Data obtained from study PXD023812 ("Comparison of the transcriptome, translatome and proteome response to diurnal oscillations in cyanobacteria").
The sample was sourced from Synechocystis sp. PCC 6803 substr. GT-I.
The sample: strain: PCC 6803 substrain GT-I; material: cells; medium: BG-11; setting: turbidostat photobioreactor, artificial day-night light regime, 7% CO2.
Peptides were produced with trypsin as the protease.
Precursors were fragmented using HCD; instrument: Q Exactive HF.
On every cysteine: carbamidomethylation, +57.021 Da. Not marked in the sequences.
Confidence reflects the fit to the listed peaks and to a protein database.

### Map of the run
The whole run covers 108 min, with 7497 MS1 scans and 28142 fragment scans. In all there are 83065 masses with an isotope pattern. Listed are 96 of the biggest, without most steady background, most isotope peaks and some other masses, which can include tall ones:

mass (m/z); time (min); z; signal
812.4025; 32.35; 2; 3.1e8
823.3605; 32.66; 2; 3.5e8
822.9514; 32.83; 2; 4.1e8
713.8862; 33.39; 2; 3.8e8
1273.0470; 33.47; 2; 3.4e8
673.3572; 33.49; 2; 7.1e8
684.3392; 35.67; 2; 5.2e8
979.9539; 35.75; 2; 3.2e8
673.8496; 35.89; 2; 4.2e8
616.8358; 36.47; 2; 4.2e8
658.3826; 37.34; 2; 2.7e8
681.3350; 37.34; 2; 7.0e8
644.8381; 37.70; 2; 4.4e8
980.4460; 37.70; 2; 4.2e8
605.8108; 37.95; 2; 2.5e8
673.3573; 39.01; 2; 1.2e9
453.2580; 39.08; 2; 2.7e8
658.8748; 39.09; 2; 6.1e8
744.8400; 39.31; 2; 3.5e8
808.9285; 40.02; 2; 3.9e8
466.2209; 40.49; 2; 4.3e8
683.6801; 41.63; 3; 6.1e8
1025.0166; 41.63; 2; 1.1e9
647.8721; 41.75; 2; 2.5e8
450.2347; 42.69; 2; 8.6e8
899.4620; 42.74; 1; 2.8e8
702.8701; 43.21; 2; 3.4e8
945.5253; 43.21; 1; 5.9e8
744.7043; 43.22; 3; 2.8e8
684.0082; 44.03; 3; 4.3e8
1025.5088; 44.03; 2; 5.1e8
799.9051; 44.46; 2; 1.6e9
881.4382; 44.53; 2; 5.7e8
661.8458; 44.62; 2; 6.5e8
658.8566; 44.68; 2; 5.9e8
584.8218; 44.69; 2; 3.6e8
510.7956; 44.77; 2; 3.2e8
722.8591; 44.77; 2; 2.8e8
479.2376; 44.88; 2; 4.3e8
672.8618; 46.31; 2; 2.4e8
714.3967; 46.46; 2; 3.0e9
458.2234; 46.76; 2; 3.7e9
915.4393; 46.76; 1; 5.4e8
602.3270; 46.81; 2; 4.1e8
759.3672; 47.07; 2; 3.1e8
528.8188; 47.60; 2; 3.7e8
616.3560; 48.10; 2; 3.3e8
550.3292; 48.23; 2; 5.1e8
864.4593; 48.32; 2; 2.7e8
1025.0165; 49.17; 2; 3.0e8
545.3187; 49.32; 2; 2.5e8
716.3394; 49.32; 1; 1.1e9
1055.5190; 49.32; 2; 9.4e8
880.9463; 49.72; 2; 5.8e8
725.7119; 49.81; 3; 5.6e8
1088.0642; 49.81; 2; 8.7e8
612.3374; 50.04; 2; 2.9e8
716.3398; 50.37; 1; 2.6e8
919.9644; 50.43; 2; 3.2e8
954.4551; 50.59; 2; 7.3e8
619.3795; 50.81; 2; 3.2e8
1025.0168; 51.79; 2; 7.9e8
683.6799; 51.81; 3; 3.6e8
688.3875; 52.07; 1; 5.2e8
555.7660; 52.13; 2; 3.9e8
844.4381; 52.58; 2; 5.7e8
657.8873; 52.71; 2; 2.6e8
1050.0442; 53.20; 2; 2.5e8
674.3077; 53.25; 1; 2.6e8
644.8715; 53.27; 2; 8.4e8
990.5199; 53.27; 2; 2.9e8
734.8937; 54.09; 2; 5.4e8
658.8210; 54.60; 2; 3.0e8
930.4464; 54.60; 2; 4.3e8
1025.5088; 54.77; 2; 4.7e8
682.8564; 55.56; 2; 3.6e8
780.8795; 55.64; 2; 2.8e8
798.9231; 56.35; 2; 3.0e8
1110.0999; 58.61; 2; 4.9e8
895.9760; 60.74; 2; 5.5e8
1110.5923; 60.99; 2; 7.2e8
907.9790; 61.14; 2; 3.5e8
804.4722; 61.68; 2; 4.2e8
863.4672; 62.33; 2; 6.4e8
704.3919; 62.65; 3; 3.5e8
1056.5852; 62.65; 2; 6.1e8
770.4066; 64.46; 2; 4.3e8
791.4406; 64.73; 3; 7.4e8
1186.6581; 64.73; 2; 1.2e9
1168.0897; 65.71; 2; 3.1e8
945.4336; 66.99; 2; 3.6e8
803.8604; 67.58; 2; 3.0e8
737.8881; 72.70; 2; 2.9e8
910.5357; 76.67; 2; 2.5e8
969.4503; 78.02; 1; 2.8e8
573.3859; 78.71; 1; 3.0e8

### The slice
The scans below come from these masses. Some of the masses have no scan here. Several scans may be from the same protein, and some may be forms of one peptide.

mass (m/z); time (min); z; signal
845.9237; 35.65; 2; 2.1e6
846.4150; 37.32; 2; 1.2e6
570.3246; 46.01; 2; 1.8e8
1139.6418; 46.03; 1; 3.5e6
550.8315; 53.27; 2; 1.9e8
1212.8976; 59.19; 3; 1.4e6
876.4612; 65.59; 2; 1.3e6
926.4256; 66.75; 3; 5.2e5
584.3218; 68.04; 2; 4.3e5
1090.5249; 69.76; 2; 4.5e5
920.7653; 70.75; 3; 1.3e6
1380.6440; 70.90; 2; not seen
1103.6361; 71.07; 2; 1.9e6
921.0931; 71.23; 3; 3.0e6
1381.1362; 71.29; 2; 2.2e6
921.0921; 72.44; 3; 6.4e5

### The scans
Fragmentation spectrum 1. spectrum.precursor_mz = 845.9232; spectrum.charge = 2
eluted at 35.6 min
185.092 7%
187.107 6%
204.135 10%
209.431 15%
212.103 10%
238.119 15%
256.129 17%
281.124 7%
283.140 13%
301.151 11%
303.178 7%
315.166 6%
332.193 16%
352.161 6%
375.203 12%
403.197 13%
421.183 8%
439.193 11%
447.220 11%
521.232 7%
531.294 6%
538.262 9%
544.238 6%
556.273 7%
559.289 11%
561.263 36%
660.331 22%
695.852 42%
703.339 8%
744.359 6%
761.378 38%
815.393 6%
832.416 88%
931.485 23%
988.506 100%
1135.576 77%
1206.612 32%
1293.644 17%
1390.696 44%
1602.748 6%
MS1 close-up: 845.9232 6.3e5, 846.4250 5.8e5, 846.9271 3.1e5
Fragment matches:
204.14,y(2) +GK
332.19,y(3) +Q
447.22,y(4) +D
561.26,y(5) +N
660.33,y(6) +V
761.38,y(7) +T
832.42,y(8) +A
931.49,y(9) +V
988.51,y(10) +G
1135.58,y(11) +F
1206.61,y(12) +A
1293.64,y(13) +S
1390.70,y(14) +P
695.85,y(14)^2
187.11,b(2) +VS
301.15,b(3) +N
556.27,b(6) +PSA
703.34,b(7) +F
315.17,y(3)-NH3
544.24,y(5)-NH3
744.36,y(7)-NH3
815.39,y(8)-NH3
559.29,y(11)-H2O^2
283.14,b(3)-H2O
538.26,b(6)-H2O
185.09,internal PS
212.10,internal NP
238.12,internal PSA-H2O
256.13,internal PSA
375.20,internal AFGV
403.20,internal PSAF
Proposed peptide: VSNPSAFGVATVNDQGK
Match confidence: high
Next best: none close

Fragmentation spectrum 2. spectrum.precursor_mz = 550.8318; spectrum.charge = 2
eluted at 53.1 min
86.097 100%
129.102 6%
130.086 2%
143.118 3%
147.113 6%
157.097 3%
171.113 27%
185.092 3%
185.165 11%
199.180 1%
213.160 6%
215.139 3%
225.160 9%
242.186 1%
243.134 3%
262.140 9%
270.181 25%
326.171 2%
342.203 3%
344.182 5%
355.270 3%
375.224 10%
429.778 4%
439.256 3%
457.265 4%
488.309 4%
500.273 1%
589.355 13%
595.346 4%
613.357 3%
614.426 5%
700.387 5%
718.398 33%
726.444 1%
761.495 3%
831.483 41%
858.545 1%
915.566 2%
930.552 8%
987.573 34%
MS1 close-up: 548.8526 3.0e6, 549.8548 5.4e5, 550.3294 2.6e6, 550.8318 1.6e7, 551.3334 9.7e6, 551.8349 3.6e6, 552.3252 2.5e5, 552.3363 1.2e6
Fragment matches:
147.11,y(1) +K
262.14,y(2) +D
375.22,y(3) +L
488.31,y(4) +L
589.36,y(5) +T
718.40,y(6) +E
831.48,y(7) +I
930.55,y(8) +V
987.57,y(9) +G
171.11,b(2) +IG
270.18,b(3) +V
613.36,b(6) +IET
726.44,b(7) +L
129.10,y(1)-H2O
130.09,y(1)-NH3
700.39,y(6)-H2O
457.27,y(8)-NH3^2
595.35,b(6)-H2O
143.12,a(2)
242.19,a(3)
157.10,internal GV
185.17,internal VI-CO
213.16,internal VI
215.14,internal TL
243.13,internal IE
326.17,internal IET-H2O
342.20,internal VIE
344.18,internal IET
86.10,imm(L/I)
Proposed peptide: IGVIETLLDK
Match confidence: high
Next best: none close

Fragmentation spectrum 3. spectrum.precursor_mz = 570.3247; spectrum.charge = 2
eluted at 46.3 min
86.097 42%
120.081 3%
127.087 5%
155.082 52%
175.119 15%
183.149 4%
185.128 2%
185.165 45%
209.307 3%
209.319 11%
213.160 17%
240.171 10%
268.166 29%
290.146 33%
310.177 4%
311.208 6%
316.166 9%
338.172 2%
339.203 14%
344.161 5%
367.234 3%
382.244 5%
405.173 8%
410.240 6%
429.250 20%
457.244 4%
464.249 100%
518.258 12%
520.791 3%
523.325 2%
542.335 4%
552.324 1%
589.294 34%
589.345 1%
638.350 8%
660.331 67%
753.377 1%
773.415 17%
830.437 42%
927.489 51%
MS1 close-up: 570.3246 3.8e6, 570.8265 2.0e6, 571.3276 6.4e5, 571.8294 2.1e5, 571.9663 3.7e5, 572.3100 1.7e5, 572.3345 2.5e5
Fragment matches:
175.12,y(1) +R
290.15,y(2) +D
405.17,y(3) +D
518.26,y(4) +L
589.29,y(5) +A
660.33,y(6) +A
773.42,y(7) +I
830.44,y(8) +G
927.49,y(9) +P
464.25,y(9)^2
520.79,y(10)^2 +L
213.16,b(2) +VL
367.23,b(4) +PG
185.17,a(2)
127.09,internal PG-CO
155.08,internal PG
185.13,internal IA
268.17,internal LPG
339.20,internal PGIA
410.24,internal PGIAA
523.33,internal PGIAAL
86.10,imm(L/I)
Proposed peptide: VLPGIAALDDR
Match confidence: high
Next best: none close

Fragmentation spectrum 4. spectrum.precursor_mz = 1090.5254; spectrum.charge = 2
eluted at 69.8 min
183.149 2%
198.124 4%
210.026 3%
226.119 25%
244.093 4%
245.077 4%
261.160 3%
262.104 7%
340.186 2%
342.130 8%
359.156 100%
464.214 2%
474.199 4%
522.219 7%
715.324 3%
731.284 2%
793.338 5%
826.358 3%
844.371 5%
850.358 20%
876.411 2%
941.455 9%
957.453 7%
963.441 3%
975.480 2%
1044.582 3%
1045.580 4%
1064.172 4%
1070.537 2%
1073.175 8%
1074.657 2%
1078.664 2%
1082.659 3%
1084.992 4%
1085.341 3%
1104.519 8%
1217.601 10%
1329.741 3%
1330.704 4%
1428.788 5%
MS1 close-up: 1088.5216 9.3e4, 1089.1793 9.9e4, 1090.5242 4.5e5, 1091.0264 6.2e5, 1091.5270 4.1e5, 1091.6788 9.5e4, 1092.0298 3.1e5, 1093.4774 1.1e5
Fragment matches:
262.10,y(2) +QD
359.16,y(3) +P
522.22,y(4) +Y
793.34,y(7) +PSS
850.36,y(8) +G
963.44,y(9) +I
261.16,b(2) +FL
876.41,b(8)
975.48,b(9) +V
1104.52,b(10) +E
1217.60,b(11) +L
244.09,y(2)-H2O
245.08,y(2)-NH3
342.13,y(3)-NH3
198.12,internal PQ-CO
226.12,internal PQ
Proposed peptide: FLIGN(deam)DSQVELIGPSSYPQD
Match confidence: medium
Next best: FLIGNDSQ(deam)VELIGPSSYPQD - very low

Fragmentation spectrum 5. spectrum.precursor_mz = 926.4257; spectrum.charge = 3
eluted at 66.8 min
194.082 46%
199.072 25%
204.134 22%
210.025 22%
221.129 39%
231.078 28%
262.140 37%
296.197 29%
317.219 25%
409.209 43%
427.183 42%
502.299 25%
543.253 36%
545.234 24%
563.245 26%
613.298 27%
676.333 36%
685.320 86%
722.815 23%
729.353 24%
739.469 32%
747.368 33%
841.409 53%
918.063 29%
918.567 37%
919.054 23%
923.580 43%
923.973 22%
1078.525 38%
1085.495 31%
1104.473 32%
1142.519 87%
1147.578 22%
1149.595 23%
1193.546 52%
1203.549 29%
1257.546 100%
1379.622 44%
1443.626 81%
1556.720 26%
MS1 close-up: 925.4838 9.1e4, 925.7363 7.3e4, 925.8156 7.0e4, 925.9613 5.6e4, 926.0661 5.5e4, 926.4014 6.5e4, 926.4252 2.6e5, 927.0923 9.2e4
Fragment matches:
262.14,y(2) +DK
409.21,y(3) +F
685.32,y(5) +FE
841.41,y(7) +GV
1085.50,y(9) +PM(ox)
543.25,y(9)^2
1142.52,y(10) +G
1257.55,y(11) +N(deam)
1443.63,y(12) +W
1556.72,y(13) +I
563.25,b(5)
676.33,b(6) +L
747.37,b(7) +A
1078.53,y(10)-CH4SO
1193.55,y(11)-CH4SO
1379.62,y(12)-CH4SO
545.23,b(5)-H2O
729.35,b(7)-H2O
1104.47,b(11)-H2O
1203.55,b(12)-H2O
221.13,a(2)
Proposed peptide: TFQDALAGCGTVIWN(deam)GPM(ox)GVFEFDK
Match confidence: fairly high
Next best: none close

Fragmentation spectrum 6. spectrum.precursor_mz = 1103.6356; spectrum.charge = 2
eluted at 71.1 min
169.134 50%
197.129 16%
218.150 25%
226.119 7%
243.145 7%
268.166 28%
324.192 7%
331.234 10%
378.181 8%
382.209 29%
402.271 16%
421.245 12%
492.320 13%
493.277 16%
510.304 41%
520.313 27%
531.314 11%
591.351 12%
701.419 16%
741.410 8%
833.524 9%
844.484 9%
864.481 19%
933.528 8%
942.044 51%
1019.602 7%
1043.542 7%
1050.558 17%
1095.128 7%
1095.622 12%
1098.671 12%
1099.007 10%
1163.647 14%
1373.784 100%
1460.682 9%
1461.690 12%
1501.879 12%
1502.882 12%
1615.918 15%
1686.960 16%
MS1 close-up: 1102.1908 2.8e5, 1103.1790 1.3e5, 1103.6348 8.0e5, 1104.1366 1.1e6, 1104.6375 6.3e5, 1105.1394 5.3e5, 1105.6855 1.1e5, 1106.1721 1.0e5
Fragment matches:
218.15,y(2) +AK
331.23,y(3) +I
402.27,y(4) +A
531.31,y(5) +E
701.42,y(7) +GI
864.48,y(8) +Y
1050.56,y(9) +W
1163.65,y(10) +L
1373.78,y(12) +PI
1501.88,y(13) +K
1615.92,y(14) +N
1686.96,y(15) +A
942.04,y(17)^2 +PV
324.19,b(3) +(pyro)-QLV
421.25,b(4) +P
520.31,b(5) +V
591.35,b(6) +A
933.53,y(17)-NH3^2
197.13,a(2)
492.32,a(5)
1095.13,parent-NH3^2
243.15,internal NK
268.17,internal PVA
382.21,internal PVAN
510.30,internal PILW
1095.62,parent-NH3^2 isotope
1502.88,y(13) isotope
Proposed peptide: (pyro)-QLVPVANKPILWYGIEAIAK
Match confidence: high
Next best: none close

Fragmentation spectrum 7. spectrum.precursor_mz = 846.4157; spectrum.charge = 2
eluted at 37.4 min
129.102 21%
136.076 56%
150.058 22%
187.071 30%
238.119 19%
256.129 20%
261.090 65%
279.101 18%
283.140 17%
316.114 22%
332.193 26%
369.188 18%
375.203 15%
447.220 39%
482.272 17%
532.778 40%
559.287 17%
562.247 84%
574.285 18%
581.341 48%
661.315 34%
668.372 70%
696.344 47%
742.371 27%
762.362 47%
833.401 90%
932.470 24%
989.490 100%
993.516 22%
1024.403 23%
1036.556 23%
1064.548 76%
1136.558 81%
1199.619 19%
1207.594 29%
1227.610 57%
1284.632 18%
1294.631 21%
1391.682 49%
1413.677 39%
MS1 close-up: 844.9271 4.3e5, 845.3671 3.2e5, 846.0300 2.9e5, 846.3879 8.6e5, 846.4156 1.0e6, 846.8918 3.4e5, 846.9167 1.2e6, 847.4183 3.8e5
Against scan 1, the neutral mass is about 0.99 Da heavier. Shared peaks include that scan's y(3) and y(4). Moved by the same mass: scan 1's y(5) to 562.25, y(6) to 661.32, y(7) to 762.36, y(8) to 833.40, y(9) to 932.47.
Fragment matches:
332.19,y(3) +QGK
447.22,y(4) +D
562.25,y(5) +N(deam)
661.32,y(6) +V
762.36,y(7) +T
833.40,y(8) +A
932.47,y(9) +V
989.49,y(10) +G
1136.56,y(11) +F
1207.59,y(12) +A
1294.63,y(13) +S
1391.68,y(14) +P
696.34,y(14)^2
129.10,y(1)-H2O
283.14,b(3)-H2O
1227.61,b(13)-H2O
238.12,internal PSA-H2O
256.13,internal PSA
375.20,internal AFGV
559.29,internal PSAFGV
Proposed peptide: VSNPSAFGVATVN(deam)DQGK
Match confidence: high
Next best: none close

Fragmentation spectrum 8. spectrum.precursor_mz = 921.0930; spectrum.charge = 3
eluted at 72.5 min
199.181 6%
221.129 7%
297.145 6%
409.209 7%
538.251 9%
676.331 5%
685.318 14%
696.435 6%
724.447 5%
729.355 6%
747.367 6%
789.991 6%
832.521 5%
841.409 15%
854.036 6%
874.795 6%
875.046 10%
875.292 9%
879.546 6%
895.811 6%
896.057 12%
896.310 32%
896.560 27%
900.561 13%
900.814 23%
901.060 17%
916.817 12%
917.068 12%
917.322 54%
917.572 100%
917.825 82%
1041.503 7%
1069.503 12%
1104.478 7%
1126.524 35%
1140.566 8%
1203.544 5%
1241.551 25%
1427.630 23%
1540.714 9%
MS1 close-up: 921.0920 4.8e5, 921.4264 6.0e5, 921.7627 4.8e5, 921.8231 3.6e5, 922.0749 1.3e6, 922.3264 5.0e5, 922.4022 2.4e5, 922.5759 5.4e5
Compared with scan 5, the neutral mass is about 16.00 Da lighter. Shared peaks include scan 5's b(6), b(7), y(3), y(5) and y(7). Shifted by that mass: that scan's y(9) to 1069.50, y(10) to 1126.52, y(11) to 1241.55, y(12) to 1427.63, y(13) to 1540.71.
Fragment matches:
409.21,y(3) +FDK
538.25,y(4) +E
685.32,y(5) +F
841.41,y(7) +GV
1069.50,y(9) +PM
1126.52,y(10) +G
1241.55,y(11) +N(deam)
1427.63,y(12) +W
1540.71,y(13) +I
676.33,b(6)
747.37,b(7) +A
729.36,b(7)-H2O
1104.48,b(11)-H2O
1203.54,b(12)-H2O
221.13,a(2)
Proposed peptide: TFQDALAGCGTVIWN(deam)GPMGVFEFDK
Match confidence: fairly high
Next best: none close

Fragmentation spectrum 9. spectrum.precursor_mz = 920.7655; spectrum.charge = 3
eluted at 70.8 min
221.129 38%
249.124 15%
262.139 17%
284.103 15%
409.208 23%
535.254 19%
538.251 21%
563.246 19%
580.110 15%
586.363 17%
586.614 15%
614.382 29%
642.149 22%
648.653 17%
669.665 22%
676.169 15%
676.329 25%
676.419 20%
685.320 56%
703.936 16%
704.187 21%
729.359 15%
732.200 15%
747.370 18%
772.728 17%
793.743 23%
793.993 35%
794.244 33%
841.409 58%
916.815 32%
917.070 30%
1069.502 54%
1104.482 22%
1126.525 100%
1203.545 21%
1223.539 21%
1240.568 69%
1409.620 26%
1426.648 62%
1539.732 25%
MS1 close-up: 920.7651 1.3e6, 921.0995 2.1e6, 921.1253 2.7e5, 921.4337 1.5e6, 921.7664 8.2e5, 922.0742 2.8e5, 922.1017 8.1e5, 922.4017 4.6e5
Compared with scan 8, the neutral mass is about 0.98 Da lighter. Recurring here: scan 8's b(6), b(7), y(3), y(4), y(5), y(7), y(9) and y(10). Shifted by that mass: scan 8's y(11) to 1240.57, y(12) to 1426.65, y(13) to 1539.73.
Fragment matches:
262.14,y(2) +DK
409.21,y(3) +F
538.25,y(4) +E
685.32,y(5) +F
841.41,y(7) +GV
1069.50,y(9) +PM
535.25,y(9)^2
1126.53,y(10) +G
1240.57,y(11) +N
1426.65,y(12) +W
1539.73,y(13) +I
249.12,b(2) +TF
563.25,b(5) +QDA
676.33,b(6) +L
747.37,b(7) +A
1223.54,y(11)-NH3
1409.62,y(12)-NH3
729.36,b(7)-H2O
1104.48,b(11)-H2O
1203.55,b(12)-H2O
221.13,a(2)
Proposed peptide: TFQDALAGCGTVIWNGPMGVFEFDK
Match confidence: high
Next best: none close

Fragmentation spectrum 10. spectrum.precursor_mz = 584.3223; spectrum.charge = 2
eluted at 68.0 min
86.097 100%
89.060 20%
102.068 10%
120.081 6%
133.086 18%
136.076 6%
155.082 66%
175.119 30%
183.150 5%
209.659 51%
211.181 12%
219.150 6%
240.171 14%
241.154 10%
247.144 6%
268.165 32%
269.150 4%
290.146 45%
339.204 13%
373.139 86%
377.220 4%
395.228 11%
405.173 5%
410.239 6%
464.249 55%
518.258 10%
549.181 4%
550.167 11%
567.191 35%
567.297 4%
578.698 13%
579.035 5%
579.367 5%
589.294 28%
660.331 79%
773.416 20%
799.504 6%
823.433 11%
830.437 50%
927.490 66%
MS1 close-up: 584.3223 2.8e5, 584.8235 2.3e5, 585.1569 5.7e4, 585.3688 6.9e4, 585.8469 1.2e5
Compared with scan 3, the neutral mass is about 28.00 Da heavier. Shared peaks include that scan's y(3), y(4), y(5), y(6), y(7), y(8), y(9) and y(9)^2. Moved by the same mass: that scan's b(2) to 241.15, b(4) to 395.23.
Fragment matches:
175.12,y(1) +R
290.15,y(2) +D
405.17,y(3) +D
518.26,y(4) +L
589.29,y(5) +A
660.33,y(6) +A
773.42,y(7) +I
830.44,y(8) +G
927.49,y(9) +P
464.25,y(9)^2
241.15,b(2) +(fo)-VL
395.23,b(4) +PG
377.22,b(4)-H2O
155.08,internal PG
268.17,internal LPG
339.20,internal PGIA
410.24,internal PGIAA
86.10,imm(L/I)
Proposed peptide: (fo)-VLPGIAALDDR
Match confidence: fairly high
Next best: none close

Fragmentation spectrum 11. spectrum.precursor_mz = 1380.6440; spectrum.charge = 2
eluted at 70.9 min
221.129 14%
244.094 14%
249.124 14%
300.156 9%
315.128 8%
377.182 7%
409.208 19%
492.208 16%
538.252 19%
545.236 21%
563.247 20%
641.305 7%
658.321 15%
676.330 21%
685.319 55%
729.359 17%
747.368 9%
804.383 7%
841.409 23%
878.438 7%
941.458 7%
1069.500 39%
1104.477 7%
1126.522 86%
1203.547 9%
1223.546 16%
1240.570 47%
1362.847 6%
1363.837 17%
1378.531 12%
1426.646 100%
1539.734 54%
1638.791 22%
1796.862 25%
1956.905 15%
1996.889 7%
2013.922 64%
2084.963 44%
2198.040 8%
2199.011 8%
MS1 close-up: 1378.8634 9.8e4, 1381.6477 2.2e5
Same neutral mass as scan 9, at another charge and at about the same time. The peaks in common include that scan's y(4), y(5), y(7), y(9), y(10), y(11), y(12) and y(13).
Fragment matches:
409.21,y(3) +FDK
538.25,y(4) +E
685.32,y(5) +F
841.41,y(7) +GV
1069.50,y(9) +PM
1126.52,y(10) +G
1240.57,y(11) +N
1426.65,y(12) +W
1539.73,y(13) +I
1638.79,y(14) +V
1796.86,y(16) +GT
1956.91,y(17) +C
2013.92,y(18) +G
2084.96,y(19) +A
2198.04,y(20) +L
249.12,b(2) +TF
377.18,b(3) +Q
492.21,b(4) +D
563.25,b(5) +A
676.33,b(6) +L
747.37,b(7) +A
804.38,b(8) +G
1223.55,y(11)-NH3
1996.89,y(18)-NH3
545.24,b(5)-H2O
658.32,b(6)-H2O
729.36,b(7)-H2O
1104.48,b(11)-H2O
1203.55,b(12)-H2O
221.13,a(2)
244.09,internal QD
300.16,internal DAL
315.13,internal QDA
Proposed peptide: TFQDALAGCGTVIWNGPMGVFEFDK
Match confidence: high
Next best: none close

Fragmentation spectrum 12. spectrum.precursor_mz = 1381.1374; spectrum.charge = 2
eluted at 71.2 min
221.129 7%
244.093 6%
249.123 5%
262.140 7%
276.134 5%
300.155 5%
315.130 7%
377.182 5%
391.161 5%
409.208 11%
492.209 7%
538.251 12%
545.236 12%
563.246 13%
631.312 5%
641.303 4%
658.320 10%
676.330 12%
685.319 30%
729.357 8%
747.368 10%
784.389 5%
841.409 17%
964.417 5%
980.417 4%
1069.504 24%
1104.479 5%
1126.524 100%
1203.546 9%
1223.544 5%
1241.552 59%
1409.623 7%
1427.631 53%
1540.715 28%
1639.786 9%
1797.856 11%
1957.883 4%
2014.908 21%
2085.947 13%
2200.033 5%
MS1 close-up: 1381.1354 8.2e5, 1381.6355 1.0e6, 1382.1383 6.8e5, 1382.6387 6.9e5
Same neutral mass as scan 8, in a different charge state. Shared peaks include that scan's y(4), y(5), y(7), y(9), y(10), y(11), y(12) and y(13).
Fragment matches:
262.14,y(2) +DK
409.21,y(3) +F
538.25,y(4) +E
685.32,y(5) +F
784.39,y(6) +V
841.41,y(7) +G
1069.50,y(9) +PM
1126.52,y(10) +G
1241.55,y(11) +N(deam)
1427.63,y(12) +W
1540.72,y(13) +I
1639.79,y(14) +V
1797.86,y(16) +GT
1957.88,y(17) +C
2014.91,y(18) +G
2085.95,y(19) +A
249.12,b(2) +TF
377.18,b(3) +Q
492.21,b(4) +D
563.25,b(5) +A
676.33,b(6) +L
747.37,b(7) +A
964.42,b(9) +GC
1223.54,y(11)-H2O
1409.62,y(12)-H2O
545.24,b(5)-H2O
658.32,b(6)-H2O
729.36,b(7)-H2O
1104.48,b(11)-H2O
1203.55,b(12)-H2O
221.13,a(2)
244.09,internal QD
276.13,internal FQ
300.16,internal DAL
315.13,internal QDA
391.16,internal FQD
Proposed peptide: TFQDALAGCGTVIWN(deam)GPMGVFEFDK
Match confidence: high
Next best: none close

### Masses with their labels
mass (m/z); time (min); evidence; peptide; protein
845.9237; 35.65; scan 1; VSNPSAFGVATVNDQGK; rfbA
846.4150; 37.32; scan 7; VSNPSAFGVATVN(deam)DQGK; rfbA
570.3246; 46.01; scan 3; VLPGIAALDDR; pgk
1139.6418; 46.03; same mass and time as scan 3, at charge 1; VLPGIAALDDR; pgk
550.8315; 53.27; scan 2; IGVIETLLDK; pgk
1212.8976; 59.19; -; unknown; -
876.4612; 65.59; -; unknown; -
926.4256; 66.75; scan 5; TFQDALAGCGTVIWN(deam)GPM(ox)GVFEFDK; pgk
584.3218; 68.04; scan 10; (fo)-VLPGIAALDDR; pgk
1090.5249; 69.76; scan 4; FLIGN(deam)DSQVELIGPSSYPQD (site uncertain); rfbA
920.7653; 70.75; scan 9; TFQDALAGCGTVIWNGPMGVFEFDK; pgk
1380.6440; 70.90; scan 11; TFQDALAGCGTVIWNGPMGVFEFDK; pgk
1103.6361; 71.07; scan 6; (pyro)-QLVPVANKPILWYGIEAIAK; rfbA
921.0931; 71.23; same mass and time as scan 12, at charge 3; TFQDALAGCGTVIWN(deam)GPMGVFEFDK; pgk
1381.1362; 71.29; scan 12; TFQDALAGCGTVIWN(deam)GPMGVFEFDK; pgk
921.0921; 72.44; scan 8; TFQDALAGCGTVIWN(deam)GPMGVFEFDK; pgk

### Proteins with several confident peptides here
- Scans 1, 4, 6 and 7: 3 peptides of Glucose-1-phosphate thymidylyltransferase (rfbA, Q55689). These scans cover residues 52-71, 164-180 and 374-393 of its 393 residues.
- Scans 2, 3, 5, 8, 9, 10, 11 and 12: 3 peptides of Phosphoglycerate kinase (pgk, P74421). These scans cover residues 207-216, 307-331 and 391-401 of its 401 residues.